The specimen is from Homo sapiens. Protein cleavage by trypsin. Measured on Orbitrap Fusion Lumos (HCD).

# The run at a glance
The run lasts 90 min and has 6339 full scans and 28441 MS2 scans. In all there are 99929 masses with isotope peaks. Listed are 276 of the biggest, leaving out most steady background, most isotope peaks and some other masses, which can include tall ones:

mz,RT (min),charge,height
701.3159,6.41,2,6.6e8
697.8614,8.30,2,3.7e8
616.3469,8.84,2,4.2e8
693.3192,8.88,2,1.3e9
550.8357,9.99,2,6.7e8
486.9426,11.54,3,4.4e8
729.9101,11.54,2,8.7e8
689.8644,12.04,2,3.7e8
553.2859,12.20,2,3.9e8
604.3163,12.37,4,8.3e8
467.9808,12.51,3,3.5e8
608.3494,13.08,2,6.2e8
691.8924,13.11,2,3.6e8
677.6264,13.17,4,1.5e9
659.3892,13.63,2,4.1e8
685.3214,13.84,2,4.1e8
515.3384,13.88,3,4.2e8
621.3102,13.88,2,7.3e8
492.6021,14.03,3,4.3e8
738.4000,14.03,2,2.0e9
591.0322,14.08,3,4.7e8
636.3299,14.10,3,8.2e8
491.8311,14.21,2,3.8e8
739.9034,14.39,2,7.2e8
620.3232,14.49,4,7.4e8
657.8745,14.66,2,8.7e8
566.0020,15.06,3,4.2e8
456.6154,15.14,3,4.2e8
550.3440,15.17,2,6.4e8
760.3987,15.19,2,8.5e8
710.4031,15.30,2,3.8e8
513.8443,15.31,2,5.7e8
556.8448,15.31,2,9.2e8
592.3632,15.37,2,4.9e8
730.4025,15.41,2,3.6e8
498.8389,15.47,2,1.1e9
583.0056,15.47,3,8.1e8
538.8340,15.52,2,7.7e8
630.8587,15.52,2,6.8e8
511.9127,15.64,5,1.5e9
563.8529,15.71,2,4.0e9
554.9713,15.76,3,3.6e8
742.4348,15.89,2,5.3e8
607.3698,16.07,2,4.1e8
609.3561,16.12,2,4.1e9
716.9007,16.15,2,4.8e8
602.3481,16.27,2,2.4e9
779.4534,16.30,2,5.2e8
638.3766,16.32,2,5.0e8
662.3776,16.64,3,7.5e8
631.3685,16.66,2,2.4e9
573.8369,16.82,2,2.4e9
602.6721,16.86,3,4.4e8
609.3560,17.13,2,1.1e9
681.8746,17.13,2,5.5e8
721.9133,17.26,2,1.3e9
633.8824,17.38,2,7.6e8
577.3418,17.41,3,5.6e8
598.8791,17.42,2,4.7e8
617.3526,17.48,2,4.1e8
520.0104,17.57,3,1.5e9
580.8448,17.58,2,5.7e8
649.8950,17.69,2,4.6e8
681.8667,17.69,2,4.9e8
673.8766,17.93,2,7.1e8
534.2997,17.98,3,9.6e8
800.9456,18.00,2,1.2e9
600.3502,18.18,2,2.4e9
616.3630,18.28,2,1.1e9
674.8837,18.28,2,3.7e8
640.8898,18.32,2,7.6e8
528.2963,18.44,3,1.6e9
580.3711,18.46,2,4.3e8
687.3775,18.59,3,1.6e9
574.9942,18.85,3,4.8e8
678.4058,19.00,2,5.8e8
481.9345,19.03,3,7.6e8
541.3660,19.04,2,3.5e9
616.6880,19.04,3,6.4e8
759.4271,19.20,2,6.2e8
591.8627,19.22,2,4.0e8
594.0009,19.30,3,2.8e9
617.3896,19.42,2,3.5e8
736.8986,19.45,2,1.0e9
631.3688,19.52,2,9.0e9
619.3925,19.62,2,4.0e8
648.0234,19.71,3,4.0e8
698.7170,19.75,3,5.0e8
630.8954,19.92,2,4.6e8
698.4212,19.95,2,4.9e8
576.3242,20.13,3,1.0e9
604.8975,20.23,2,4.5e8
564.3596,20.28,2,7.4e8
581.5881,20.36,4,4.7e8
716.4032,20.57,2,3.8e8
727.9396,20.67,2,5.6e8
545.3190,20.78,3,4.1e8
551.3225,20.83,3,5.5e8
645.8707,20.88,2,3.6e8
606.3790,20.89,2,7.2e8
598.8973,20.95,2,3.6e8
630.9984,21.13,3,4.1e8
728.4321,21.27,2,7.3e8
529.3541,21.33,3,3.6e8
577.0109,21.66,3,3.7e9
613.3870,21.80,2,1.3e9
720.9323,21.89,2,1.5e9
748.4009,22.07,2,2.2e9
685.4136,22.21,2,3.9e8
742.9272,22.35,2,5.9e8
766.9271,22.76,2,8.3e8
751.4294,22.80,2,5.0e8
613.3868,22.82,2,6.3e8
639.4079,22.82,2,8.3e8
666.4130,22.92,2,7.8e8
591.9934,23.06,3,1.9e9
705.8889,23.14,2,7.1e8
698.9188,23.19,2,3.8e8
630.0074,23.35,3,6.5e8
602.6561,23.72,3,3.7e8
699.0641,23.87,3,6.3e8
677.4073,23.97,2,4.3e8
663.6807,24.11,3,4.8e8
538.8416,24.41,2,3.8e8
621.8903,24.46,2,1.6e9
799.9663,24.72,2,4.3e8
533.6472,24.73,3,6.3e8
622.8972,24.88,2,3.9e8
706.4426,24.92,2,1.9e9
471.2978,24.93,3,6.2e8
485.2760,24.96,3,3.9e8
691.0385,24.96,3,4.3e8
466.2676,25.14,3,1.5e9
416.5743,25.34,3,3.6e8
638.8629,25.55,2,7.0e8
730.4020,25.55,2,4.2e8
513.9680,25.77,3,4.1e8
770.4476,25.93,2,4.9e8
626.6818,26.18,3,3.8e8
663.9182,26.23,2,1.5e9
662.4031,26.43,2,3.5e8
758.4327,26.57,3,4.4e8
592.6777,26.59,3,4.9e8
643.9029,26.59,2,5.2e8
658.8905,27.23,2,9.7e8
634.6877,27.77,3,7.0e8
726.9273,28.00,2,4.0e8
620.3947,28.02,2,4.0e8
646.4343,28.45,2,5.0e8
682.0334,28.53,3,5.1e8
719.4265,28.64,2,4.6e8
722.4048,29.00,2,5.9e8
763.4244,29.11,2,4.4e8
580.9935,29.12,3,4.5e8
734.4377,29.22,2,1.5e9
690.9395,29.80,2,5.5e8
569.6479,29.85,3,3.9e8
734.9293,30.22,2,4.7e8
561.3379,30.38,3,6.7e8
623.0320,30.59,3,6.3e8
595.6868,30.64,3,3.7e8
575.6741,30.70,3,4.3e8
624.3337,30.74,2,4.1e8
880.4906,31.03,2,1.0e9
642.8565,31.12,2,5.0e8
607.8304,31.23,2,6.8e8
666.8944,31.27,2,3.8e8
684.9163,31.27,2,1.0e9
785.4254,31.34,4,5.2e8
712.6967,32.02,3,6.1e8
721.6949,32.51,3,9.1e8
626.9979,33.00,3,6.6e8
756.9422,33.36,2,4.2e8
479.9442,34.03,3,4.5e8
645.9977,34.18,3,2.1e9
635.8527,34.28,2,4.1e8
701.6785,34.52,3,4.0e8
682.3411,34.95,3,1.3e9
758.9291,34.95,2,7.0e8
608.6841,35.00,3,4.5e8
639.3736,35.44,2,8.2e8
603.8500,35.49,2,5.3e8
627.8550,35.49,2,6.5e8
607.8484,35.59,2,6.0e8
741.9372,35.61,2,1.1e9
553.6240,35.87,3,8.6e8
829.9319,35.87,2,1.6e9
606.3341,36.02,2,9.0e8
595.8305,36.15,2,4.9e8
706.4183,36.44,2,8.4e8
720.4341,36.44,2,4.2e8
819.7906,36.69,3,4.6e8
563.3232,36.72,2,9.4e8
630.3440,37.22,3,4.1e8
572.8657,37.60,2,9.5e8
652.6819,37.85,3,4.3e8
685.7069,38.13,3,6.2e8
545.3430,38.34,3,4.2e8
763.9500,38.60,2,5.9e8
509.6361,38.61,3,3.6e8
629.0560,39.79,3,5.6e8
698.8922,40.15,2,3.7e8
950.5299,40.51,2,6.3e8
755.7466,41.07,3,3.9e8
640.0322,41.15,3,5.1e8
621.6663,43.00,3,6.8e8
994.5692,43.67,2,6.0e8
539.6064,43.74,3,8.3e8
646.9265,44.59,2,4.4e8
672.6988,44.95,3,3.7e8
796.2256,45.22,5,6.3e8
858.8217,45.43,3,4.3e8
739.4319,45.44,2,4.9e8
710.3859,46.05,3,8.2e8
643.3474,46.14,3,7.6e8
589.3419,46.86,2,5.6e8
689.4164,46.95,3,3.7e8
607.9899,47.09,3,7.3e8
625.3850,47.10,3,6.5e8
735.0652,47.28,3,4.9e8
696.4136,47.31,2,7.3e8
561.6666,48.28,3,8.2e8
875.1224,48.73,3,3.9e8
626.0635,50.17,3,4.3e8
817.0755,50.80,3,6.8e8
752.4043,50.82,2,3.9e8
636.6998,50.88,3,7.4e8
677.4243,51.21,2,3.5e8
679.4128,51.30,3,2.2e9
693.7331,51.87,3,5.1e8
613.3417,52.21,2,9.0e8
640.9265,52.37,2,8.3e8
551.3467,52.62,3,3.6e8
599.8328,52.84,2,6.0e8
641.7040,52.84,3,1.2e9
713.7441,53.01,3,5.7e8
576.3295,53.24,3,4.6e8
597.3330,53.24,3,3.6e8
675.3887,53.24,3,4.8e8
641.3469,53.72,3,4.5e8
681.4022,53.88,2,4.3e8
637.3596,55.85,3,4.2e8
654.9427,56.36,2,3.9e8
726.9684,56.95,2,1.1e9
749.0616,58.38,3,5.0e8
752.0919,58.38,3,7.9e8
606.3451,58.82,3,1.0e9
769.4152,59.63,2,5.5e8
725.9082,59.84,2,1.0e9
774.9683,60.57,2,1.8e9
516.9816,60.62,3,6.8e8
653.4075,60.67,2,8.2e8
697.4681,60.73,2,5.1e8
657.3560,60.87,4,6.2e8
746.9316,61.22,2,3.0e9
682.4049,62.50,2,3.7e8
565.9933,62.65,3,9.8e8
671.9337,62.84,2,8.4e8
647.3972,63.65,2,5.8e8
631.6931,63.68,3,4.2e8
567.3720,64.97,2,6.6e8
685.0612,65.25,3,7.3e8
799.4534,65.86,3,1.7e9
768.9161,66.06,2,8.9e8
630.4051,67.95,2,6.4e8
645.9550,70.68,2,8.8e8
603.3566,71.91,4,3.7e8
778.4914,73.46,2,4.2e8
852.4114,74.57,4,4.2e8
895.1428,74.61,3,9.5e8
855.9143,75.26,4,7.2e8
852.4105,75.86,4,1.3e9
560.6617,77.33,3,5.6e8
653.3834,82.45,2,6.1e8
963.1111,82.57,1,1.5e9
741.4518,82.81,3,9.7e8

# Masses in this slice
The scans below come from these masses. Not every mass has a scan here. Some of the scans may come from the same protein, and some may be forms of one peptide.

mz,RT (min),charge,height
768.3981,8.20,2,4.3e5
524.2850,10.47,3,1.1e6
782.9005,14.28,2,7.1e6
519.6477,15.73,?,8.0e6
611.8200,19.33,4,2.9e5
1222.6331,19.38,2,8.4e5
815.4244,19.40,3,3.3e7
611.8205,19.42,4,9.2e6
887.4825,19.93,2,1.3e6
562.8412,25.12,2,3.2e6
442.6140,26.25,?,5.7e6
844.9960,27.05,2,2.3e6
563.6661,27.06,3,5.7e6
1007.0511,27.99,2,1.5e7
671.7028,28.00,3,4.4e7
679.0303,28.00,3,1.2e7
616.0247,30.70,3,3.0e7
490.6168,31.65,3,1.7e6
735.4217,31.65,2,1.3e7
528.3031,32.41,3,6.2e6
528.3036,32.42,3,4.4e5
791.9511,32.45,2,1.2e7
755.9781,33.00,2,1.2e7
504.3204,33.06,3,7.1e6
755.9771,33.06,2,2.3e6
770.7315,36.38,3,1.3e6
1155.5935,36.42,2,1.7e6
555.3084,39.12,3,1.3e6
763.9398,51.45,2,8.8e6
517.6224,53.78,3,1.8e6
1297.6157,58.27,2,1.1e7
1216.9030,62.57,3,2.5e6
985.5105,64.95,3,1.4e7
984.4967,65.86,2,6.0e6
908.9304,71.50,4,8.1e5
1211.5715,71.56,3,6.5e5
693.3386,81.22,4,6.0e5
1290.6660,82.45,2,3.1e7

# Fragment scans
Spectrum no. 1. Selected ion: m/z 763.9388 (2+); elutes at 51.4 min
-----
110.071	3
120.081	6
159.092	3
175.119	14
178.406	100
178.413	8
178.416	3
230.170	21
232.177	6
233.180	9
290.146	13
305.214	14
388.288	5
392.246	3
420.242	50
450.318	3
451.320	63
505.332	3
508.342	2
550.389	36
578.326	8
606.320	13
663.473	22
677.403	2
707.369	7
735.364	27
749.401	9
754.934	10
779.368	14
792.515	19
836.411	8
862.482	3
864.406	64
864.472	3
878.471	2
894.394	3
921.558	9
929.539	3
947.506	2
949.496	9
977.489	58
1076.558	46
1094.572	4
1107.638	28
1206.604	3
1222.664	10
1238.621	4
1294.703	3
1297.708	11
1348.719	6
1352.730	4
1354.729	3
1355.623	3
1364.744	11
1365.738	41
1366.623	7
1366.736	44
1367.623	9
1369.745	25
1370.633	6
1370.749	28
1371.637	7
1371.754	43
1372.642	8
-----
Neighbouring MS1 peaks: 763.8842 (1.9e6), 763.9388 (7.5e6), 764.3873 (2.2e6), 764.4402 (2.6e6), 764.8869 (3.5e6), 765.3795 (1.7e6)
Peak identities: 451.320: y1 +K[TMTpro] | 550.389: y2 +V | 663.473: y3 +I | 792.515: y4 +E | 921.558: y5 +E | 1107.638: y6 +W | 420.242: b1 +[TMTpro]-D | 606.320: b2 +W | 735.364: b3 +E | 864.406: b4 +E | 977.489: b5 +I | 1076.558: b6 +V | 392.246: a1 | 578.326: a2 | 707.369: a3 | 836.411: a4 | 949.496: a5 | 754.934: parent-H2O^2 | 159.092: Imm-W | 305.214: intact tag
Interpretation: [TMTpro]-DWEEIVK[TMTpro]
Confidence: confident, 99%
Close rivals: none

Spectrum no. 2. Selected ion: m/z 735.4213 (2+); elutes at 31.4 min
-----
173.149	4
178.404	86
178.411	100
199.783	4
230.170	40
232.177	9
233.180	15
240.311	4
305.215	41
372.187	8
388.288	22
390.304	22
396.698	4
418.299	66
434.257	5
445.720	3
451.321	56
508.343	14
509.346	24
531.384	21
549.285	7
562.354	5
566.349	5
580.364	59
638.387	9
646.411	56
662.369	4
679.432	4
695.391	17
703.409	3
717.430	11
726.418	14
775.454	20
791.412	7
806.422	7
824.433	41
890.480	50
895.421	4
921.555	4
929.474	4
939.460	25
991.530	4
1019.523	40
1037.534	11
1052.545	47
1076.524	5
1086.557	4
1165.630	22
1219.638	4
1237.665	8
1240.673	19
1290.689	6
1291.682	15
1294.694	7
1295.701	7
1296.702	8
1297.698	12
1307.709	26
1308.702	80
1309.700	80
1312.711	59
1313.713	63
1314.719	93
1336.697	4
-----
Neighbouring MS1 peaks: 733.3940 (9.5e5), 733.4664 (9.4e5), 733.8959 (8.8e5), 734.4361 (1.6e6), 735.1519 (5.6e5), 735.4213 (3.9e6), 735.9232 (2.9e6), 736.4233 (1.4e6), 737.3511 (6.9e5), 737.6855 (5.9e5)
Peak identities: 451.321: y1 +K[TMTpro] | 580.364: y2 +E | 695.391: y3 +D | 824.433: y4 +E | 939.460: y5 +D | 1052.545: y6 +L | 418.299: b1 +[TMTpro]-L | 531.384: b2 +L | 646.411: b3 +D | 775.454: b4 +E | 890.480: b5 +D | 1019.523: b6 +E | 562.354: y2-H2O | 806.422: y4-H2O | 390.304: a1 | 991.530: a6 | 726.418: parent-H2O^2 | 305.215: intact tag
Interpretation: [TMTpro]-LLDEDEK[TMTpro]
Confidence: confident, 99%
Close rivals: none

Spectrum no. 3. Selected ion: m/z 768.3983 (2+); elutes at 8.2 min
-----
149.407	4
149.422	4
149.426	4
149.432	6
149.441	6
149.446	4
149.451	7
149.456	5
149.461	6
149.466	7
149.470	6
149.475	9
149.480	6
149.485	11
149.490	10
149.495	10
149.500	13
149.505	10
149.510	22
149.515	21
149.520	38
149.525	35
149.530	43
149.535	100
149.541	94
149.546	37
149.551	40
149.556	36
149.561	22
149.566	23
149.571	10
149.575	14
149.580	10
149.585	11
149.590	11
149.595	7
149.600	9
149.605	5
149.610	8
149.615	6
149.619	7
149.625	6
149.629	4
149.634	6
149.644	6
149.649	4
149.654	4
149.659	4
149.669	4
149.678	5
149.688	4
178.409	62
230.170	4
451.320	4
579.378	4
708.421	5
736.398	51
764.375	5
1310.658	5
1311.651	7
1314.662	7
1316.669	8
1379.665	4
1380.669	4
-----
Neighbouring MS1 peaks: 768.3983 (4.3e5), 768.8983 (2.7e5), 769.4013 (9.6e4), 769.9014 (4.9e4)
Peak identities: 451.320: y1 +K[TMTpro] | 579.378: y3 +GA | 708.421: y4 +E | 764.375: b5-CH4SO | 736.398: parent-CH4SO^2
Interpretation: [TMTpro]-M[Oxidation]SSSDEGAK[TMTpro]
Confidence: fairly confident, 90%
Close rivals: none

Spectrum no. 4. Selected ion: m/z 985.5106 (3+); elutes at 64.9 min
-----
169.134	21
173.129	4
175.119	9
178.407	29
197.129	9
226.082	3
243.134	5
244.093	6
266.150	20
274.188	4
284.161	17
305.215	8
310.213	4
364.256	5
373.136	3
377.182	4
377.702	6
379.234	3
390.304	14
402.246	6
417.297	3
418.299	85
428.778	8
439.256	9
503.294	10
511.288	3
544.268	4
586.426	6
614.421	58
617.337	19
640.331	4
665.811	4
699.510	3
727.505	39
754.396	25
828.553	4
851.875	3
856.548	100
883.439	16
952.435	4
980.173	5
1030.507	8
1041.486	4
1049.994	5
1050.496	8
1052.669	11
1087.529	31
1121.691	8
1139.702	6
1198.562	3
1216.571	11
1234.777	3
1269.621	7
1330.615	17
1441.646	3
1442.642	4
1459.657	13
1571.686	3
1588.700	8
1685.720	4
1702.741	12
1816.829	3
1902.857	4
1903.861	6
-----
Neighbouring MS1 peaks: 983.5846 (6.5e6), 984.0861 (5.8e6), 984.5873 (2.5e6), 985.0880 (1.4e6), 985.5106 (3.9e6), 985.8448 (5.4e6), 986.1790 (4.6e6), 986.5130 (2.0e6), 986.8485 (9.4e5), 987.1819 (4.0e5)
Peak identities: 175.119: y1 +R | 274.188: y2 +V | 402.246: y3 +Q | 503.294: y4 +T | 617.337: y5 +N | 754.396: y6 +H | 377.702: y6^2 | 883.439: y7 +E | 1030.507: y8 +F | 1087.529: y9 +G | 544.268: y9^2 | 1216.571: y10 +E | 1330.615: y11 +N | 665.811: y11^2 | 1459.657: y12 +E | 1588.700: y13 +E | 1702.741: y14 +N | 851.875: y14^2 | 1902.857: y16 +SI | 1049.994: y18^2 +PV | 418.299: b1 +[TMTpro]-L | 614.421: b3 +PV | 727.505: b4 +I | 856.548: b5 +E | 1052.669: b7 +PV | 1139.702: b8 +S | 1198.562: y10-H2O | 1441.646: y12-H2O | 1442.642: y12-NH3 | 1571.686: y13-NH3 | 1685.720: y14-NH3 | 1041.486: y18-NH3^2 | 1121.691: b8-H2O | 1234.777: b9-H2O | 390.304: a1 | 586.426: a3 | 699.510: a4 | 828.553: a5 | 169.134: internal PV-CO | 197.129: internal PV | 226.082: internal NE-H2O | 243.134: internal IE | 244.093: internal NE | 266.150: internal PVS-H2O | 284.161: internal PVS | 310.213: internal PVI | 373.136: internal NEE | 439.256: internal PVIE | 511.288: internal PVSIN | 640.331: internal PVSINE | 305.215: intact tag | 1050.496: y18^2 isotope | 1903.861: y16 isotope
Interpretation: [TMTpro]-LPVIEPVSINEENEGFEHNTQVR
Confidence: confident, 99%
Close rivals: none

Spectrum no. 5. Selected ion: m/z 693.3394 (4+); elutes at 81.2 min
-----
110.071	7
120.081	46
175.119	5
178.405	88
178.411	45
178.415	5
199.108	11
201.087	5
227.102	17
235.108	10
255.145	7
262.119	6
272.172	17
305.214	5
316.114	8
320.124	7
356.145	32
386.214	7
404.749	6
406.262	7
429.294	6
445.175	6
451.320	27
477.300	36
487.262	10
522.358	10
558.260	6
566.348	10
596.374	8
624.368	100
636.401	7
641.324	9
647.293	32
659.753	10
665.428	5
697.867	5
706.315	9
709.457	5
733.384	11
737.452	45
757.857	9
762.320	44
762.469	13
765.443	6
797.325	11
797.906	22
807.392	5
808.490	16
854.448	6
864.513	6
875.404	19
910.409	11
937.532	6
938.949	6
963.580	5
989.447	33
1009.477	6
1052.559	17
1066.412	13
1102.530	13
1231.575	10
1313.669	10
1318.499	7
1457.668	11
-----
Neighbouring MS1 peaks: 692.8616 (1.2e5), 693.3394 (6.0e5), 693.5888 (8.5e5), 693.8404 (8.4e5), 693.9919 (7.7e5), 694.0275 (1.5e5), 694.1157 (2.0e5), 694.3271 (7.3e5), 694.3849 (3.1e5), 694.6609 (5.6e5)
Peak identities: 175.119: y1 +R | 272.172: y2 +P | 386.214: y3 +N | 487.262: y4 +T | 647.293: y5 +C[Carbamidomethyl] | 762.320: y6 +D | 875.404: y7 +L | 989.447: y8 +N | 1102.530: y9 +I | 1231.575: y10 +E | 1457.668: y12 +PE | 406.262: b1 +[TMTpro]-T | 477.300: b2 +A | 624.368: b3 +F | 737.452: b4 +L | 808.490: b5 +A | 937.532: b6 +E | 1052.559: b7 +D | 1313.669: b9 +FN | 255.145: y2-NH3 | 596.374: a3 | 709.457: a4 | 199.108: internal PE-CO | 201.087: internal AE | 227.102: internal PE | 262.119: internal FN | 316.114: internal AED | 356.145: internal PEE | 120.081: Imm-F | 305.214: intact tag
Interpretation: [TMTpro]-TAFLAEDFNPEEINLDC[Carbamidomethyl]TNPR
Confidence: confident, 99%
Close rivals: none

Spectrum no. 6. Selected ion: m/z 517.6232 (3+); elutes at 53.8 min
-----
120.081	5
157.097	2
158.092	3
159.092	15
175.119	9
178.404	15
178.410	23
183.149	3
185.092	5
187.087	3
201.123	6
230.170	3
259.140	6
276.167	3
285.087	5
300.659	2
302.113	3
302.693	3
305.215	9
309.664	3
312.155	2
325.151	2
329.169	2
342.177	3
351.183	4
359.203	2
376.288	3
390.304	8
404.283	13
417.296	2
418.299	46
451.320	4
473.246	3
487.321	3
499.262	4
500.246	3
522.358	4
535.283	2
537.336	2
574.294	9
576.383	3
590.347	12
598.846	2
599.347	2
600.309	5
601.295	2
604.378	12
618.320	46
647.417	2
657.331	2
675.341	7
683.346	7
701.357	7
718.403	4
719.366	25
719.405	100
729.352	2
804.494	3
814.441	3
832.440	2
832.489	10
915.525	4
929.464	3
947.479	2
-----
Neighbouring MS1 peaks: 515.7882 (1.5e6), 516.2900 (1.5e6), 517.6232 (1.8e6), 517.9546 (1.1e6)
Peak identities: 175.119: y1 +R | 276.167: y2 +T | 359.203: y3 +T[Dehydrated] | 259.140: y5^2 +GT | 618.320: y6 +T | 309.664: y6^2 | 719.366: y7 +T | 947.479: y9 +DL | 418.299: b1 +[TMTpro]-L | 604.378: b2 +W | 719.405: b3 +D | 832.489: b4 +L | 158.092: y1-NH3 | 342.177: y3-NH3 | 499.262: y5-H2O | 500.246: y5-NH3 | 600.309: y6-H2O | 601.295: y6-NH3 | 300.659: y6-H2O^2 | 701.357: y7-H2O | 351.183: y7-H2O^2 | 814.441: y8-H2O | 929.464: y9-H2O | 915.525: b5-H2O | 390.304: a1 | 576.383: a2 | 804.494: a4 | 157.097: internal TT[Dehydrated]-CO | 185.092: internal TT[Dehydrated] | 302.113: internal WD | 159.092: Imm-W | 305.215: intact tag
Interpretation: [TMTpro]-LWDLTTGTT[Dehydrated]TR
Confidence: leaning, 75%
Close rivals: [TMTpro]-LWDLTT[Dehydrated]GTTTR (doubtful, 5%); [TMTpro]-LWDLTTGTTT[Dehydrated]R (doubtful, 5%)
Positional isomers that this scan does not fully resolve.

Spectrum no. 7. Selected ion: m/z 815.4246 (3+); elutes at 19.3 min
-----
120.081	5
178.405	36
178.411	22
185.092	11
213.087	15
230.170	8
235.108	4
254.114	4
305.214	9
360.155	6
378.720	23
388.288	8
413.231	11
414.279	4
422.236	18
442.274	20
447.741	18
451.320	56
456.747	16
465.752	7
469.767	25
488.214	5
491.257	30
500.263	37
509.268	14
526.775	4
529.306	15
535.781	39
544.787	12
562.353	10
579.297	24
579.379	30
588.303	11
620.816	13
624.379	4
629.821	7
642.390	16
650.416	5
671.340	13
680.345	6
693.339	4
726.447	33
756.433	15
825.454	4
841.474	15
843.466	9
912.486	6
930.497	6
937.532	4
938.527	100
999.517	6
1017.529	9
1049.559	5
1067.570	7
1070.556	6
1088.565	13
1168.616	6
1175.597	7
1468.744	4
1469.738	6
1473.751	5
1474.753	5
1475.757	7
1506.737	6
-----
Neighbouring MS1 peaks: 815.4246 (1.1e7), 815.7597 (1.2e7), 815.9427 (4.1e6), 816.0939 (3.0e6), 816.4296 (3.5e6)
Peak identities: 451.320: y1 +K[TMTpro] | 579.379: y2 +Q | 726.447: y3 +F | 841.474: y4 +D | 938.527: y5 +P | 469.767: y5^2 | 1067.570: y6 +E | 1168.616: y7 +T | 442.274: b1 +[TMTpro]-H | 529.306: b2 +S | 642.390: b3 +L | 756.433: b4 +N | 378.720: b4^2 | 843.466: b5 +S | 422.236: b5^2 | 930.497: b6 +S | 465.752: b6^2 | 1017.529: b7 +S | 509.268: b7^2 | 1088.565: b8 +A | 544.787: b8^2 | 1175.597: b9 +S | 588.303: b9^2 | 1506.737: b12 +TTE | 562.353: y2-NH3 | 1049.559: y6-H2O | 624.379: b3-H2O | 825.454: b5-H2O | 413.231: b5-H2O^2 | 912.486: b6-H2O | 456.747: b6-H2O^2 | 999.517: b7-H2O | 500.263: b7-H2O^2 | 1070.556: b8-H2O | 535.781: b8-H2O^2 | 579.297: b9-H2O^2 | 629.821: b10-H2O^2 | 680.345: b11-H2O^2 | 414.279: a1 | 185.092: internal PD-CO | 213.087: internal PD | 360.155: internal PDF | 488.214: internal PDFQ | 120.081: Imm-F | 305.214: intact tag
Interpretation: [TMTpro]-HSLNSSSASTTEPDFQK[TMTpro]
Confidence: confident, 99%
Close rivals: none

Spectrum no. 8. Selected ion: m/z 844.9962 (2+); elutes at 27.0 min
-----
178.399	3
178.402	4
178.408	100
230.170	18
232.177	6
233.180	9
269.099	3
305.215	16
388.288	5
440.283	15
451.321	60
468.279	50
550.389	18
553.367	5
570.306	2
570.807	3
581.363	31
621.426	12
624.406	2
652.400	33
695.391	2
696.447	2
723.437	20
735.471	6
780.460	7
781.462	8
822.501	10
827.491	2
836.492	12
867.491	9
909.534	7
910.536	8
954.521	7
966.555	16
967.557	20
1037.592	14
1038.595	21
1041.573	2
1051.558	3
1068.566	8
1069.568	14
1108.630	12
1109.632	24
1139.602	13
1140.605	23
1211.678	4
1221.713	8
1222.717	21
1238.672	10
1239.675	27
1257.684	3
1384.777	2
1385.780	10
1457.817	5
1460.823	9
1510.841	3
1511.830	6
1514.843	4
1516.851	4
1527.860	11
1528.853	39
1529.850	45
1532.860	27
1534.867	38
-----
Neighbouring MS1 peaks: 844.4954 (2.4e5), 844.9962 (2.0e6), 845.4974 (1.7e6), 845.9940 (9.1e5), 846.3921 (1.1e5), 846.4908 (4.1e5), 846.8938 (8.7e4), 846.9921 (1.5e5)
Peak identities: 451.321: y1 +K[TMTpro] | 550.389: y2 +V | 621.426: y3 +A | 735.471: y4 +N | 822.501: y5 +S | 909.534: y6 +S | 966.555: y7 +G | 1037.592: y8 +A | 1108.630: y9 +A | 1221.713: y10 +L | 468.279: b1 +[TMTpro]-Y | 581.363: b2 +L | 652.400: b3 +A | 723.437: b4 +A | 780.460: b5 +G | 867.491: b6 +S | 954.521: b7 +S | 1068.566: b8 +N | 1139.602: b9 +A | 1238.672: b10 +V | 440.283: a1 | 553.367: a2 | 624.406: a3 | 305.215: intact tag | 910.536: y6 isotope | 967.557: y7 isotope
Interpretation: [TMTpro]-YLAAGSSNAVK[TMTpro]
Confidence: confident, 99%
Close rivals: none

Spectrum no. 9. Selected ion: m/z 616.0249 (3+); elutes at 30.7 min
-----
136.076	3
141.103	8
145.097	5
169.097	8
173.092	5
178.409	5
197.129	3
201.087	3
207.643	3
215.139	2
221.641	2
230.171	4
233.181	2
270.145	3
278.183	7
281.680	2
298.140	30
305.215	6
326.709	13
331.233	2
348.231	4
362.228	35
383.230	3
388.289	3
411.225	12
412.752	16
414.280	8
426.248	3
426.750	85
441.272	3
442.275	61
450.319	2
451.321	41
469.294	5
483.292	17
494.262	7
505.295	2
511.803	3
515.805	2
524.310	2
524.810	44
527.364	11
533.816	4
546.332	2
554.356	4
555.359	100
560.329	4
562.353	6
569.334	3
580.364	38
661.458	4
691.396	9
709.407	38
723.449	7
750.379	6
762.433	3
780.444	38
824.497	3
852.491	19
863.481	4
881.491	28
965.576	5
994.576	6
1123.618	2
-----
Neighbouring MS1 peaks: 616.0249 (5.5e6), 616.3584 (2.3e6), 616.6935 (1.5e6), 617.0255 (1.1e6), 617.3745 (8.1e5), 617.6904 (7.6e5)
Peak identities: 451.321: y1 +K[TMTpro] | 580.364: y2 +E | 709.407: y3 +E | 780.444: y4 +A | 881.491: y5 +T | 994.576: y6 +L | 1123.618: y7 +E | 442.275: b1 +[TMTpro]-H | 221.641: b1^2 | 555.359: b2 +L | 278.183: b2^2 | 326.709: b3^2 +P | 723.449: b4 +A | 362.228: b4^2 | 852.491: b5 +E | 426.750: b5^2 | 965.576: b6 +L | 483.292: b6^2 | 533.816: b7^2 +T | 569.334: b8^2 +A | 562.353: y2-H2O | 281.680: y2-H2O^2 | 691.396: y3-H2O | 762.433: y4-H2O | 863.481: y5-H2O | 524.810: b7-H2O^2 | 560.329: b8-H2O^2 | 414.280: a1 | 527.364: a2 | 824.497: a5 | 141.103: internal PA-CO | 145.097: internal TA-CO | 169.097: internal PA | 173.092: internal TA | 197.129: internal LT-H2O | 201.087: internal AE | 215.139: internal LT | 298.140: internal PAE | 411.225: internal LPAE | 305.215: intact tag
Interpretation: [TMTpro]-HLPAELTAEEK[TMTpro]
Confidence: confident, 99%
Close rivals: none

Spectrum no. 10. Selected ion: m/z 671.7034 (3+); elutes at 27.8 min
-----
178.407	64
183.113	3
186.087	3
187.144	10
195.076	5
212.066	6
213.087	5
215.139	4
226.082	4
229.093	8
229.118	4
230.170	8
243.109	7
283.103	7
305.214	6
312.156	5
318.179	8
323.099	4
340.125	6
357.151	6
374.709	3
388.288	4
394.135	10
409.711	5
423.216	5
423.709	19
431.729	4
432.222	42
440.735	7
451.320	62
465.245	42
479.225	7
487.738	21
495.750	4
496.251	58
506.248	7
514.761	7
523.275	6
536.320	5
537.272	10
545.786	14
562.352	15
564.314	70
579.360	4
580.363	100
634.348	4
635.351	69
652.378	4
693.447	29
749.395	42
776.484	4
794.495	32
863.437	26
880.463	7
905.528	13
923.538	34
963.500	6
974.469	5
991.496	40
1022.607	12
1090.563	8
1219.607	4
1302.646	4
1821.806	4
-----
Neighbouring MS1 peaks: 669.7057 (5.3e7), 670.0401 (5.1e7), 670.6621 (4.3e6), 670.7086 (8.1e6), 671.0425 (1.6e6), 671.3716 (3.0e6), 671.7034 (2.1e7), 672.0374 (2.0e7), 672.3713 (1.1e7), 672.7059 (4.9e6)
Peak identities: 451.320: y1 +K[TMTpro] | 580.363: y2 +E | 693.447: y3 +L | 794.495: y4 +T | 923.538: y5 +E | 1022.607: y6 +V | 465.245: b1 +[TMTpro]-C[Carbamidomethyl] | 564.314: b2 +V | 635.351: b3 +A | 749.395: b4 +N | 863.437: b5 +N | 991.496: b6 +Q | 1090.563: b7 +V | 1219.607: b8 +E | 562.352: y2-H2O | 776.484: y4-H2O | 905.528: y5-H2O | 974.469: b6-NH3 | 1302.646: b9-H2O | 536.320: a2 | 963.500: a6 | 186.087: internal AN | 187.144: internal TL-CO | 215.139: internal TL | 229.093: internal NN | 229.118: internal VE | 243.109: internal NQ | 357.151: internal NNQ | 305.214: intact tag
Interpretation: [TMTpro]-C[Carbamidomethyl]VANNQVETLEK[TMTpro]
Confidence: confident, 99%
Close rivals: none

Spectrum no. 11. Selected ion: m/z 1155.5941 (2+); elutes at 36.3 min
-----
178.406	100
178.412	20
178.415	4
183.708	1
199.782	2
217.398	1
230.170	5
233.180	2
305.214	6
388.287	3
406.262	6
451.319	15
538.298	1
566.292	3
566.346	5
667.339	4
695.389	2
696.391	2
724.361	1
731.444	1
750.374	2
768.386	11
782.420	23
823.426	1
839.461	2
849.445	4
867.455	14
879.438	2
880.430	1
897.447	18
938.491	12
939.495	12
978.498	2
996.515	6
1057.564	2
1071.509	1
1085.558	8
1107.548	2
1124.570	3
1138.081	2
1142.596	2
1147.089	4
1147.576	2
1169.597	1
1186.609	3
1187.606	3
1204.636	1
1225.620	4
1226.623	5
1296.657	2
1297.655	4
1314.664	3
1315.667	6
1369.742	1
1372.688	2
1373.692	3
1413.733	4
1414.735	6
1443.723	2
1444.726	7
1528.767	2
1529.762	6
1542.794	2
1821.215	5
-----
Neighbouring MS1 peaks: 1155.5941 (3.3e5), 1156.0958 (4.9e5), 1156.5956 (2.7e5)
Peak identities: 451.319: y1 +K[TMTpro] | 566.346: y2 +D | 695.389: y3 +E | 782.420: y4 +S | 897.447: y5 +N[Deamidated] | 996.515: y6 +V | 1124.570: y7 +Q | 1225.620: y8 +T | 1372.688: y9 +F | 1443.723: y10 +A | 1542.794: y11 +V | 406.262: b1 +[TMTpro]-T | 566.292: b2 +C[Carbamidomethyl] | 667.339: b3 +T | 768.386: b4 +T | 867.455: b5 +V | 938.491: b6 +A | 1085.558: b7 +F | 1186.609: b8 +T | 1314.664: b9 +Q | 1413.733: b10 +V | 1528.767: b11 +N[Deamidated] | 879.438: y5-H2O | 978.498: y6-H2O | 1107.548: y7-NH3 | 750.374: b4-H2O | 849.445: b5-H2O | 1296.657: b9-H2O | 538.298: a2 | 839.461: a5 | 1057.564: a7 | 305.214: intact tag | 939.495: b6 isotope | 1187.606: b8 isotope | 1226.623: y8 isotope | 1373.692: y9 isotope | 1414.735: b10 isotope
Interpretation: [TMTpro]-TC[Carbamidomethyl]TTVAFTQVN[Deamidated]SEDK[TMTpro]
Confidence: confident, 99%
Close rivals: none

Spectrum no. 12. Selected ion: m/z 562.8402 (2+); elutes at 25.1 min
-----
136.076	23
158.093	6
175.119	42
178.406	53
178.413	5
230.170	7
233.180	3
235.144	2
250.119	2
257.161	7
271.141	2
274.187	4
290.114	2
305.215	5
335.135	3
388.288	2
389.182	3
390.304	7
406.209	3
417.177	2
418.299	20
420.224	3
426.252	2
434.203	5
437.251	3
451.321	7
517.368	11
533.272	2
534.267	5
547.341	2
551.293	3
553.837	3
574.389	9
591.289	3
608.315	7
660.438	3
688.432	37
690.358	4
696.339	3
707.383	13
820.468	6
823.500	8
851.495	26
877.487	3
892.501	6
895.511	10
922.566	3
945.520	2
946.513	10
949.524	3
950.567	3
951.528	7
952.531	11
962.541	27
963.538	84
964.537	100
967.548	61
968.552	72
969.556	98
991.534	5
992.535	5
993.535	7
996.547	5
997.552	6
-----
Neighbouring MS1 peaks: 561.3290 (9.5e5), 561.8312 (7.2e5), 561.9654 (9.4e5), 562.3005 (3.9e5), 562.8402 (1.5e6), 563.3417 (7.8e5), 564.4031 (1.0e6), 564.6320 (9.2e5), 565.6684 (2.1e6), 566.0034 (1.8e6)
Peak identities: 175.119: y1 +R | 274.187: y2 +V | 437.251: y3 +Y | 551.293: y4 +N | 608.315: y5 +G | 707.383: y6 +V | 418.299: b1 +[TMTpro]-L | 517.368: b2 +V | 574.389: b3 +G | 688.432: b4 +N | 851.495: b5 +Y | 950.567: b6 +V | 158.093: y1-NH3 | 257.161: y2-NH3 | 420.224: y3-NH3 | 534.267: y4-NH3 | 591.289: y5-NH3 | 690.358: y6-NH3 | 390.304: a1 | 660.438: a4 | 823.500: a5 | 922.566: a6 | 553.837: parent-H2O^2 | 271.141: internal VGN | 335.135: internal GNY | 434.203: internal VGNY | 136.076: Imm-Y | 305.215: intact tag
Interpretation: [TMTpro]-LVGNYVR
Confidence: confident, 99%
Close rivals: none

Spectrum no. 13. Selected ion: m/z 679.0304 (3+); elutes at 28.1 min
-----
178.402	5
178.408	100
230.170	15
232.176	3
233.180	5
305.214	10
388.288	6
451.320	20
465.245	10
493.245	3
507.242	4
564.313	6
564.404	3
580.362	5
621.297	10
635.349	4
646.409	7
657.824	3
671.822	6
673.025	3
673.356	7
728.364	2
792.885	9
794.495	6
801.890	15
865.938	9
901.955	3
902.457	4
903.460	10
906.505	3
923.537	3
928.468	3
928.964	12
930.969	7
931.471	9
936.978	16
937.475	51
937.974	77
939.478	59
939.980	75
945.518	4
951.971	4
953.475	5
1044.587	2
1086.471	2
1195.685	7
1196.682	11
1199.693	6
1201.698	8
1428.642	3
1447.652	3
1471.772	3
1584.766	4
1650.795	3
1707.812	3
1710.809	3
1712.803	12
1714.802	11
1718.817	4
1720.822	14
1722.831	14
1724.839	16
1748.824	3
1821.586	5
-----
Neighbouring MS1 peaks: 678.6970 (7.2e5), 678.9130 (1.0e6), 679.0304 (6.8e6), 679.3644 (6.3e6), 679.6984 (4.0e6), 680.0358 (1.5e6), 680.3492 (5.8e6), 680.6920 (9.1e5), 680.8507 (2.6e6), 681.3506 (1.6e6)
Peak identities: 451.320: y1 +K[TMTpro] | 580.362: y2 +E | 794.495: y4 +TL | 945.518: y5 +E[Cation:Na] | 1044.587: y6 +V | 1471.772: y10 | 465.245: b1 +[TMTpro]-C[Carbamidomethyl] | 564.313: b2 +V | 635.349: b3 +A | 1584.766: b11 | 673.025: parent-H2O^3 | 673.356: parent-NH3^3 | 305.214: intact tag
Interpretation: [TMTpro]-C[Carbamidomethyl]VANNQVETLEK[TMTpro], carrying a sodium ion in place of a proton (+21.982 Da) at an undetermined site
Confidence: tentative, 40%
Close rivals: none

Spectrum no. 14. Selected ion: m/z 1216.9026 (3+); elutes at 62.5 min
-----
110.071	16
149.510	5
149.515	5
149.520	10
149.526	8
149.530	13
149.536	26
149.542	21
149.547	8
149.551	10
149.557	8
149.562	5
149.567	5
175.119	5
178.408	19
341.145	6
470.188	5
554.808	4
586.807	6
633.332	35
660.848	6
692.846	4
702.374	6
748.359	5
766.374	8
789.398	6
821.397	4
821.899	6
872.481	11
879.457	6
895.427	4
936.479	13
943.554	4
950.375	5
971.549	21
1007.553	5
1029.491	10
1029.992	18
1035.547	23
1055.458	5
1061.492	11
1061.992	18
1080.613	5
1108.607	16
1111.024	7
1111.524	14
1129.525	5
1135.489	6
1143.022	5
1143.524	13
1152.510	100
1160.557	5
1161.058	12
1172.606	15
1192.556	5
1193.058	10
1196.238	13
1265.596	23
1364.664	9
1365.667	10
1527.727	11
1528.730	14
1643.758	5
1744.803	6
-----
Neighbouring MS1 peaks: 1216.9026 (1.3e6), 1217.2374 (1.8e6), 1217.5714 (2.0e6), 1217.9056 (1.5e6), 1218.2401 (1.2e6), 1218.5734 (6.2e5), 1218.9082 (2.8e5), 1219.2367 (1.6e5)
Peak identities: 175.119: y1 +R | 633.332: y6 | 748.359: y7 +D | 895.427: y8 +F | 1055.458: y9 +C[Carbamidomethyl] | 1152.510: y10 +P | 1265.596: y11 +I | 1364.664: y12 +V | 1527.727: y13 +Y | 766.374: b4 | 879.457: b5 +L | 936.479: b6 +G | 1035.547: b7 +V | 1172.606: b8 +H | 586.807: b8^2 | 692.846: b10^2 +PD | 821.397: b12^2 +QE | 1061.492: b16^2 | 1143.022: b17^2 +Y | 1192.556: b18^2 +V | 1135.489: y10-NH3 | 702.374: b4-CH4SO | 872.481: b6-CH4SO | 971.549: b7-CH4SO | 1108.607: b8-CH4SO | 1007.553: a7 | 341.145: internal PDQ | 470.188: internal PDQE | 110.071: Imm-H | 821.899: b12^2 isotope | 1061.992: b16^2 isotope | 1193.058: b18^2 isotope | 1365.667: y12 isotope | 1528.730: y13 isotope
Interpretation: [TMTpro]-GM[Oxidation]QELGVHPDQETYTDYVIPC[Carbamidomethyl]FDSVNSAR
Confidence: confident, 99%
Close rivals: none

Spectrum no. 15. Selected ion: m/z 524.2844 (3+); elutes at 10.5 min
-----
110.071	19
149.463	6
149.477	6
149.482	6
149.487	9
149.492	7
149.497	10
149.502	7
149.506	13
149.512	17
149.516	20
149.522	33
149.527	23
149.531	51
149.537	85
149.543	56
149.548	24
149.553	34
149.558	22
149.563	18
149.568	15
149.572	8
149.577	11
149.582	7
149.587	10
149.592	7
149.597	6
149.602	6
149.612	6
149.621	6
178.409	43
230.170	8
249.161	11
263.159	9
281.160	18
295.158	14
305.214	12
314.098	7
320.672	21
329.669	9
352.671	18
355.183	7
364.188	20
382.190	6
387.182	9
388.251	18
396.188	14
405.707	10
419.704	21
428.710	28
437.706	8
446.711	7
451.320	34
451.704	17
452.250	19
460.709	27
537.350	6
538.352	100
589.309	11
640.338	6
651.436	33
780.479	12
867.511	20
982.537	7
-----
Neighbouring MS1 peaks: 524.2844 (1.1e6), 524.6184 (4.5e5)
Peak identities: 451.320: y1 +K[TMTpro] | 538.352: y2 +S | 651.436: y3 +I | 780.479: y4 +E | 867.511: y5 +S | 982.537: y6 +N[Deamidated] | 452.250: b1 +[TMTpro]-M[Oxidation] | 589.309: b2 +H | 295.158: b2^2 | 352.671: b3^2 +N[Deamidated] | 396.188: b4^2 +S | 460.709: b5^2 +E | 640.338: b3-CH4SO | 387.182: b4-H2O^2 | 451.704: b5-H2O^2 | 110.071: Imm-H | 305.214: intact tag
Interpretation: [TMTpro]-M[Oxidation]HN[Deamidated]SEISK[TMTpro]
Confidence: confident, 99%
Close rivals: none

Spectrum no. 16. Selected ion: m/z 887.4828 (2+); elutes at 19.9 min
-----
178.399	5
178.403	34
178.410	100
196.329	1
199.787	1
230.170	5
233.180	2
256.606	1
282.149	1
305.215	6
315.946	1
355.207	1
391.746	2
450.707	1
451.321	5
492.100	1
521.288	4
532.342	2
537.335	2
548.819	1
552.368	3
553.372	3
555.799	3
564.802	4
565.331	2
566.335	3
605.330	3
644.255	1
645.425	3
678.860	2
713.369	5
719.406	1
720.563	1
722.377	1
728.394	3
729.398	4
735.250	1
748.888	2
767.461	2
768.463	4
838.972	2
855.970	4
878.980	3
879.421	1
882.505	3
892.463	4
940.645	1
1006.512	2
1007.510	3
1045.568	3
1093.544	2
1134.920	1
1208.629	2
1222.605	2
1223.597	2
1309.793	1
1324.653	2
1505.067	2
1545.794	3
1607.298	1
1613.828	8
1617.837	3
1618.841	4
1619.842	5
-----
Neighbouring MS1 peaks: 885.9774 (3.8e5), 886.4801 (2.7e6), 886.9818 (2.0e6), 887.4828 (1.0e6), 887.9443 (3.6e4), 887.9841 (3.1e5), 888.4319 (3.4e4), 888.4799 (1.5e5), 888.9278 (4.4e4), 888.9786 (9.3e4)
Peak identities: none
Interpretation: no peptide assigned

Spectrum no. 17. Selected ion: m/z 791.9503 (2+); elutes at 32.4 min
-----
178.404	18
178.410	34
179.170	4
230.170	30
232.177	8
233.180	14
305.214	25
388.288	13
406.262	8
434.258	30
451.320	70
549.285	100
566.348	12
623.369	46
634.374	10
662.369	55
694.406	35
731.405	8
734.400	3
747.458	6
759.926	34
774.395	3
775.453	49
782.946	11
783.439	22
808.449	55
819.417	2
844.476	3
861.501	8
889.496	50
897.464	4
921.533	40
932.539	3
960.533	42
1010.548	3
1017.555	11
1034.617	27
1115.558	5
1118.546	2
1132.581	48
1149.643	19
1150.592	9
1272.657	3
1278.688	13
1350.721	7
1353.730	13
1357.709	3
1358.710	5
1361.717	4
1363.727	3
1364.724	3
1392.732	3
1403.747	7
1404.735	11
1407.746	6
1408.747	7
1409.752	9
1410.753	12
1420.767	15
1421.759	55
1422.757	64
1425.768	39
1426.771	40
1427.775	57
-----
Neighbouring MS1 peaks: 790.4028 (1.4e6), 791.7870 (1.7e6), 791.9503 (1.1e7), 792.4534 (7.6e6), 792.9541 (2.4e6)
Peak identities: 451.320: y1 +K[TMTpro] | 566.348: y2 +D | 623.369: y3 +G | 694.406: y4 +A | 808.449: y5 +N | 921.533: y6 +L | 1034.617: y7 +I | 1149.643: y8 +D | 434.258: b1 +[TMTpro]-E | 549.285: b2 +D | 662.369: b3 +I | 775.453: b4 +L | 889.496: b5 +N | 960.533: b6 +A | 1017.555: b7 +G | 1132.581: b8 +D | 1115.558: b8-NH3 | 406.262: a1 | 634.374: a3 | 747.458: a4 | 861.501: a5 | 932.539: a6 | 782.946: parent-H2O^2 | 783.439: parent-NH3^2 | 305.214: intact tag
Interpretation: [TMTpro]-EDILNAGDK[TMTpro]
Confidence: confident, 99%
Close rivals: none

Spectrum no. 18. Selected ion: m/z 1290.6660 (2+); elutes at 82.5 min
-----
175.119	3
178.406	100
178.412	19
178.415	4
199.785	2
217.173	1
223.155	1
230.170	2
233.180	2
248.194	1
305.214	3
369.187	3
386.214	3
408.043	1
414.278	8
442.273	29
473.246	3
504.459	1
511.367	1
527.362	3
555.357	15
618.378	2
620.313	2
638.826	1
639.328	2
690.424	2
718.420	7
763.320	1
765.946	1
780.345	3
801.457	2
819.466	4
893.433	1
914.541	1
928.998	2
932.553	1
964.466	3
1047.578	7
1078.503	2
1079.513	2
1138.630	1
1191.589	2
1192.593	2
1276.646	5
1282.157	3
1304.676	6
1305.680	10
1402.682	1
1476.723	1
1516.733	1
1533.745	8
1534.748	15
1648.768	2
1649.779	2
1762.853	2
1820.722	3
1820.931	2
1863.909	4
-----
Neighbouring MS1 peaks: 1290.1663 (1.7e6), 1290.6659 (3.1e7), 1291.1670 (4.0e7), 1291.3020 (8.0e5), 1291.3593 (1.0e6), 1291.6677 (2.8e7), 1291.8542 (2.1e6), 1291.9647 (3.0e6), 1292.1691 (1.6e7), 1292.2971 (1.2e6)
Peak identities: 175.119: y1 +R | 386.214: y3 +PN | 473.246: y4 +S | 620.313: y5 +F | 780.345: y6 +C[Carbamidomethyl] | 893.433: y7 +L | 964.466: y8 +A | 1078.503: y9 +N | 1191.589: y10 +I | 1304.676: y11 +I | 1476.723: y13 +GD | 1533.745: y14 +G | 1648.768: y15 +D | 442.273: b1 +[TMTpro]-H | 555.357: b2 +L | 718.420: b3 +Y | 819.466: b4 +T | 932.553: b5 +L | 1047.578: b6 +D | 1276.646: b9 +GGD | 369.187: y3-NH3 | 763.320: y6-NH3 | 1402.682: y12-NH3 | 801.457: b4-H2O | 914.541: b5-H2O | 414.278: a1 | 527.362: a2 | 690.424: a3 | 1282.157: parent-NH3^2 | 305.214: intact tag | 1079.513: y9 isotope | 1192.593: y10 isotope | 1305.680: y11 isotope | 1534.748: y14 isotope | 1649.779: y15 isotope
Interpretation: [TMTpro]-HLYTLDGGDIINALC[Carbamidomethyl]FSPNR
Confidence: confident, 99%
Close rivals: none

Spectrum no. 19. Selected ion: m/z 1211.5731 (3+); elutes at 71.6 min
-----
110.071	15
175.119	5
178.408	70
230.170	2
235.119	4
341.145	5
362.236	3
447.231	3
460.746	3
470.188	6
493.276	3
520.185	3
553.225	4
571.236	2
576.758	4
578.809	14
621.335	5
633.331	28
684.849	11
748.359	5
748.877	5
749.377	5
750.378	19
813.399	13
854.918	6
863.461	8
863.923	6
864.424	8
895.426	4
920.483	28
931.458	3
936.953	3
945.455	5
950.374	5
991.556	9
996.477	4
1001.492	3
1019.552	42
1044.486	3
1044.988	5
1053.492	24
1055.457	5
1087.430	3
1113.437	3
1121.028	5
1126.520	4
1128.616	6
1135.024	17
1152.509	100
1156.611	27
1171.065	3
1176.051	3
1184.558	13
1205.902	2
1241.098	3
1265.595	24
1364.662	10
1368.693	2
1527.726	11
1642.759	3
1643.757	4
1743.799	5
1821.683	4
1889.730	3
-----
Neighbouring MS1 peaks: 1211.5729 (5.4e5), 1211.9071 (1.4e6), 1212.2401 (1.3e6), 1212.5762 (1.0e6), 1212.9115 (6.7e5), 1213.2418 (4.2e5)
Compared with scan 14, the neutral mass is about 15.99 Da lighter. Recurring here: that scan's y6, y7, y8, y9, y10, y11, y12 and y13. Shifted by that mass: that scan's b4 to 750.378, b5 to 863.461, b6 to 920.483, b7 to 1019.552, b8 to 1156.611.
Peak identities: 175.119: y1 +R | 447.231: y4 +NSA | 633.331: y6 +SV | 748.359: y7 +D | 895.426: y8 +F | 1055.457: y9 +C[Carbamidomethyl] | 1152.509: y10 +P | 576.758: y10^2 | 1265.595: y11 +I | 1364.662: y12 +V | 1527.726: y13 +Y | 1642.759: y14 +D | 1743.799: y15 +T | 362.236: b1 +[TMTpro]-G | 493.276: b2 +M | 621.335: b3 +Q | 750.378: b4 +E | 863.461: b5 +L | 920.483: b6 +G | 1019.552: b7 +V | 1156.611: b8 +H | 578.809: b8^2 | 1368.693: b10 +PD | 684.849: b10^2 | 748.877: b11^2 +Q | 813.399: b12^2 +E | 863.923: b13^2 +T | 945.455: b14^2 +Y | 1053.492: b16^2 +TD | 1135.024: b17^2 +Y | 1184.558: b18^2 +V | 1241.098: b19^2 +I | 854.918: b13-H2O^2 | 1044.486: b16-H2O^2 | 1044.988: b16-NH3^2 | 1126.520: b17-NH3^2 | 1176.051: b18-NH3^2 | 991.556: a7 | 1128.616: a8 | 1205.902: parent-NH3^3 | 235.119: internal HP | 341.145: internal PDQ | 470.188: internal PDQE | 520.185: internal PC[Carbamidomethyl]FD | 571.236: internal PDQET | 110.071: Imm-H | 749.377: b11^2 isotope | 864.424: b13^2 isotope | 1643.757: y14 isotope
Interpretation: [TMTpro]-GMQELGVHPDQETYTDYVIPC[Carbamidomethyl]FDSVNSAR
Confidence: confident, 99%
Close rivals: none

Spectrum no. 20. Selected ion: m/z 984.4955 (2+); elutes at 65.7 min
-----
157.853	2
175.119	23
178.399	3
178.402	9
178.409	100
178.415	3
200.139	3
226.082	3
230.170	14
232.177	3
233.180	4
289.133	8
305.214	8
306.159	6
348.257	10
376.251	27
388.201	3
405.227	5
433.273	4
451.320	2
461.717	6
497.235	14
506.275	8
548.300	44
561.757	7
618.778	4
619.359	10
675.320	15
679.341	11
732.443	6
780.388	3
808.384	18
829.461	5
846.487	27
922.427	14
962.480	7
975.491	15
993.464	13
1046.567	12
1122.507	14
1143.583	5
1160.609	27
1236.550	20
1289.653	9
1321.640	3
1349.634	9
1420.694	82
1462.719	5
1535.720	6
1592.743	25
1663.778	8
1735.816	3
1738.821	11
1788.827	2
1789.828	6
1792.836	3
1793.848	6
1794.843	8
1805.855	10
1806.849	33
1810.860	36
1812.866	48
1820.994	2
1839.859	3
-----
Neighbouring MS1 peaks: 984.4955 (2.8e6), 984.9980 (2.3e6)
Peak identities: 175.119: y1 +R | 306.159: y2 +M | 405.227: y3 +V | 506.275: y4 +T | 619.359: y5 +L | 732.443: y6 +I | 846.487: y7 +N | 1046.567: y9 +AE | 1160.609: y10 +N | 1289.653: y11 +E | 1420.694: y12 +M | 1535.720: y13 +D | 1592.743: y14 +G | 376.251: b1 +[TMTpro]-A | 433.273: b2 +G | 548.300: b3 +D | 679.341: b4 +M | 808.384: b5 +E | 922.427: b6 +N | 993.464: b7 +A | 1122.507: b8 +E | 1236.550: b9 +N | 1349.634: b10 +I | 1462.719: b11 +L | 289.133: y2-NH3 | 388.201: y3-NH3 | 829.461: y7-NH3 | 1143.583: y10-NH3 | 348.257: a1 | 780.388: a5 | 1321.640: a10 | 975.491: parent-H2O^2 | 305.214: intact tag
Interpretation: [TMTpro]-AGDMENAENILTVMR
Confidence: confident, 99%
Close rivals: none

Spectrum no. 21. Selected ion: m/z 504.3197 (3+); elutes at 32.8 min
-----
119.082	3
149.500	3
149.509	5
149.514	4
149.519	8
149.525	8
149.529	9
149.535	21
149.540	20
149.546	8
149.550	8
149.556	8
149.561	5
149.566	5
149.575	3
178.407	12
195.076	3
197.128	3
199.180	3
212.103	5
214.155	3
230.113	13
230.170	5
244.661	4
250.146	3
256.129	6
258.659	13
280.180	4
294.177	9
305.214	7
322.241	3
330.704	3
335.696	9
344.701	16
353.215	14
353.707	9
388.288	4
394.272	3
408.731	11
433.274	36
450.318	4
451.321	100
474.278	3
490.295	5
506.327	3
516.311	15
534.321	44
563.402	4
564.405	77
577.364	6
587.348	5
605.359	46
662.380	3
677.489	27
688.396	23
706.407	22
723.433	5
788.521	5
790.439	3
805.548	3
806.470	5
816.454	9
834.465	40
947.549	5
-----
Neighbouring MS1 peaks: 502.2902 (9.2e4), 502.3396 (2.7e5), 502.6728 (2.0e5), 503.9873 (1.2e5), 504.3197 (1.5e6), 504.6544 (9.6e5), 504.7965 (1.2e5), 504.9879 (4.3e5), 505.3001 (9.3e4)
Peak identities: 451.321: y1 +K[TMTpro] | 564.405: y2 +L | 677.489: y3 +L | 805.548: y4 +Q | 433.274: b1 +[TMTpro]-Q | 534.321: b2 +T | 605.359: b3 +A | 706.407: b4 +T | 834.465: b5 +Q | 947.549: b6 +L | 788.521: y4-NH3 | 516.311: b2-H2O | 587.348: b3-H2O | 688.396: b4-H2O | 816.454: b5-H2O | 506.327: a2 | 577.364: a3 | 806.470: a5 | 212.103: internal TQ-H2O | 230.113: internal TQ | 305.214: intact tag
Interpretation: [TMTpro]-QTATQLLK[TMTpro]
Confidence: confident, 99%
Close rivals: none

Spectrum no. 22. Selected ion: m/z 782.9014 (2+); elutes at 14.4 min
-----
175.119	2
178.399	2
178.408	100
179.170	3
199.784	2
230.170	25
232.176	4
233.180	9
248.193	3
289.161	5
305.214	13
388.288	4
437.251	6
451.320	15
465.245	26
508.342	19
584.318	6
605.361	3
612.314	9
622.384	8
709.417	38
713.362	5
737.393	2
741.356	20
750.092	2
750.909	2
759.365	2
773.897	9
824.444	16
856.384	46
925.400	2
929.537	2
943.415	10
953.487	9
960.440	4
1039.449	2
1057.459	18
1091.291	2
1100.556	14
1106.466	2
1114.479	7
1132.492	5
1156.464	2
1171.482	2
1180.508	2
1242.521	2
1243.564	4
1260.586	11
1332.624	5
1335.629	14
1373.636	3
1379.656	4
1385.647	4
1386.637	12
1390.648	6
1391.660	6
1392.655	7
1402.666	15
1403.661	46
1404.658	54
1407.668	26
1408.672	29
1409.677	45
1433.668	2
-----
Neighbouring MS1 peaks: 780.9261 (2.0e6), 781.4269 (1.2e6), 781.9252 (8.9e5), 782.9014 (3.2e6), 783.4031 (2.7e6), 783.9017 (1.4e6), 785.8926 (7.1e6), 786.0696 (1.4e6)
Peak identities: 451.320: y1 +K[TMTpro] | 508.342: y2 +G | 622.384: y3 +N | 709.417: y4 +S | 824.444: y5 +D | 953.487: y6 +E | 1100.556: y7 +F | 465.245: b1 +[TMTpro]-C[Carbamidomethyl] | 612.314: b2 +F | 741.356: b3 +E | 856.384: b4 +D | 943.415: b5 +S | 1057.459: b6 +N | 1114.479: b7 +G | 605.361: y3-NH3 | 925.400: b5-H2O | 1039.449: b6-H2O | 437.251: a1 | 584.318: a2 | 713.362: a3 | 773.897: parent-H2O^2 | 305.214: intact tag
Interpretation: [TMTpro]-C[Carbamidomethyl]FEDSNGK[TMTpro]
Confidence: confident, 99%
Close rivals: none

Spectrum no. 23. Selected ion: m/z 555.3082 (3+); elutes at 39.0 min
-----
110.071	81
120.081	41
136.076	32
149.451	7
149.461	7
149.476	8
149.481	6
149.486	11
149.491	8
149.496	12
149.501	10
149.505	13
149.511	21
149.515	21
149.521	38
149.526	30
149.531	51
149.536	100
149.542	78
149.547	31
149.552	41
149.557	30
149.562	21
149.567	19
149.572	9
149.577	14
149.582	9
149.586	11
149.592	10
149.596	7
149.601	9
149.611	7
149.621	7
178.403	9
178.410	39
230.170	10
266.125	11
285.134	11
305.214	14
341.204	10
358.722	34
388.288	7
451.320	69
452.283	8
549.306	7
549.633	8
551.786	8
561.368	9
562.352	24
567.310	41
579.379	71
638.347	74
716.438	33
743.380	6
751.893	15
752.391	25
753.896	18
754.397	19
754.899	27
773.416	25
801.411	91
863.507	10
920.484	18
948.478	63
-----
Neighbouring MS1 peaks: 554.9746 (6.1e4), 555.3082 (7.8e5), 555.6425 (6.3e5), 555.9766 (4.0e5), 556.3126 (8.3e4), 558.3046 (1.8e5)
Peak identities: 451.320: y1 +K[TMTpro] | 579.379: y2 +Q | 716.438: y3 +H | 358.722: y3^2 | 863.507: y4 +F | 549.306: y6^2 +AY | 452.283: b1 +[TMTpro]-F | 567.310: b2 +D | 638.347: b3 +A | 801.411: b4 +Y | 948.478: b5 +F | 561.368: y2-H2O | 562.352: y2-NH3 | 773.416: a4 | 920.484: a5 | 549.633: parent-NH3^3 | 266.125: internal HQ | 285.134: internal FH | 110.071: Imm-H | 120.081: Imm-F | 136.076: Imm-Y | 305.214: intact tag
Interpretation: [TMTpro]-FDAYFHQK[TMTpro]
Confidence: confident, 99%
Close rivals: none

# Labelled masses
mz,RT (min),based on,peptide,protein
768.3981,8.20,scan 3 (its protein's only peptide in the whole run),[TMTpro]-M[Oxidation]SSSDEGAK[TMTpro],NEU1 (rests on one peptide)
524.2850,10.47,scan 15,[TMTpro]-M[Oxidation]HN[Deamidated]SEISK[TMTpro],SOX15 (or a close relative)
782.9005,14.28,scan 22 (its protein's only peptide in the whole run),[TMTpro]-C[Carbamidomethyl]FEDSNGK[TMTpro],DSN1 (rests on one peptide)
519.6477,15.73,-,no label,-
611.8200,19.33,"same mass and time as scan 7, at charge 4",[TMTpro]-HSLNSSSASTTEPDFQK[TMTpro],LRPPRC
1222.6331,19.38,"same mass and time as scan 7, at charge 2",[TMTpro]-HSLNSSSASTTEPDFQK[TMTpro],LRPPRC
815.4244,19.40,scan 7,[TMTpro]-HSLNSSSASTTEPDFQK[TMTpro],LRPPRC
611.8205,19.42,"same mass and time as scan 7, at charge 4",[TMTpro]-HSLNSSSASTTEPDFQK[TMTpro],LRPPRC
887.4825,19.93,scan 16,no label,-
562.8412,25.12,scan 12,[TMTpro]-LVGNYVR,SOS1
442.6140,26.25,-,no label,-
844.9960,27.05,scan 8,[TMTpro]-YLAAGSSNAVK[TMTpro],RABL3
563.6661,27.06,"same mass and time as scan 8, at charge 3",[TMTpro]-YLAAGSSNAVK[TMTpro],RABL3
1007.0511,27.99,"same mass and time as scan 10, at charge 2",[TMTpro]-C[Carbamidomethyl]VANNQVETLEK[TMTpro],LRPPRC
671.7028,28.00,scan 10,[TMTpro]-C[Carbamidomethyl]VANNQVETLEK[TMTpro],LRPPRC
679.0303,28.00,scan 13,[TMTpro]-C[Carbamidomethyl]VANNQVETLEK[TMTpro] + a sodium ion in place of a proton (+21.982 Da) (site open) (only a guess),"LRPPRC, if the peptide is right"
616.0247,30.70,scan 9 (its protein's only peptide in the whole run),[TMTpro]-HLPAELTAEEK[TMTpro],RNPC3 (rests on one peptide)
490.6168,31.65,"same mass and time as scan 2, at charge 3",[TMTpro]-LLDEDEK[TMTpro],SOX15
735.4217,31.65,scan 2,[TMTpro]-LLDEDEK[TMTpro],SOX15
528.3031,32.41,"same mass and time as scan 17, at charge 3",[TMTpro]-EDILNAGDK[TMTpro],NSMCE4A
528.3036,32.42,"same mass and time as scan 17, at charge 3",[TMTpro]-EDILNAGDK[TMTpro],NSMCE4A
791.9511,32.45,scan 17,[TMTpro]-EDILNAGDK[TMTpro],NSMCE4A
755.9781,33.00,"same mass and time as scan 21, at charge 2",[TMTpro]-QTATQLLK[TMTpro],RPL7A
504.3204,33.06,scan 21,[TMTpro]-QTATQLLK[TMTpro],RPL7A
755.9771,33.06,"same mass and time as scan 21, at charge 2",[TMTpro]-QTATQLLK[TMTpro],RPL7A
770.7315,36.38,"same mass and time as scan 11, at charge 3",[TMTpro]-TC[Carbamidomethyl]TTVAFTQVN[Deamidated]SEDK[TMTpro],RPL7A
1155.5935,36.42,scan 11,[TMTpro]-TC[Carbamidomethyl]TTVAFTQVN[Deamidated]SEDK[TMTpro],RPL7A
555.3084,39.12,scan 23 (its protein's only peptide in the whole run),[TMTpro]-FDAYFHQK[TMTpro],CHKA (rests on one peptide)
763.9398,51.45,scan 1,[TMTpro]-DWEEIVK[TMTpro],NSMCE4A
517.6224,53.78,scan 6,[TMTpro]-LWDLTTGTT[Dehydrated]TR (site uncertain),RACK1
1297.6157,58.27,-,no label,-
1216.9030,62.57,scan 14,[TMTpro]-GM[Oxidation]QELGVHPDQETYTDYVIPC[Carbamidomethyl]FDSVNSAR,LRPPRC
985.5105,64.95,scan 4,[TMTpro]-LPVIEPVSINEENEGFEHNTQVR,NSMCE4A
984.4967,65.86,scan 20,[TMTpro]-AGDMENAENILTVMR,LRPPRC
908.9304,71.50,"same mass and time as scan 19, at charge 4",[TMTpro]-GMQELGVHPDQETYTDYVIPC[Carbamidomethyl]FDSVNSAR,LRPPRC
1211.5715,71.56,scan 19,[TMTpro]-GMQELGVHPDQETYTDYVIPC[Carbamidomethyl]FDSVNSAR,LRPPRC
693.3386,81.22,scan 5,[TMTpro]-TAFLAEDFNPEEINLDC[Carbamidomethyl]TNPR,RABL3
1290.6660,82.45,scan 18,[TMTpro]-HLYTLDGGDIINALC[Carbamidomethyl]FSPNR,RACK1

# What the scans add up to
- Scans 1, 4 and 17: 3 peptides of Non-structural maintenance of chromosomes element 4 homolog A (NSMCE4A, Q9NXX6). These scans cover residues 101-109, 326-348 and 359-365 of its 385 residues.
- Scans 2 and 15: 2 peptides of Transcription factor SOX-15 (SOX15, O60248). These scans cover residues 74-81 and 89-95 of its 233 residues. 1 of the peptides could also come from a close relative.
- Scans 5 and 8: 2 peptides of Rab-like protein 3 (RABL3, Q5HYI8). These scans cover residues 164-195 of its 236 residues.
- Scans 6 and 18: 2 peptides of Small ribosomal subunit protein RACK1 (RACK1, P63244). These scans cover residues 89-99 and 226-245 of its 317 residues.
- Scans 7, 10, 14, 19 and 20: 4 peptides of Leucine-rich PPR motif-containing protein, mitochondrial (LRPPRC, P42704). These scans cover residues 245-259, 464-492, 930-941 and 1021-1037 of its 1394 residues. Scan 13 may belong here too.
- Scans 11 and 21: 2 peptides of Large ribosomal subunit protein eL8 (RPL7A, P62424). These scans cover residues 90-97 and 198-212 of its 266 residues.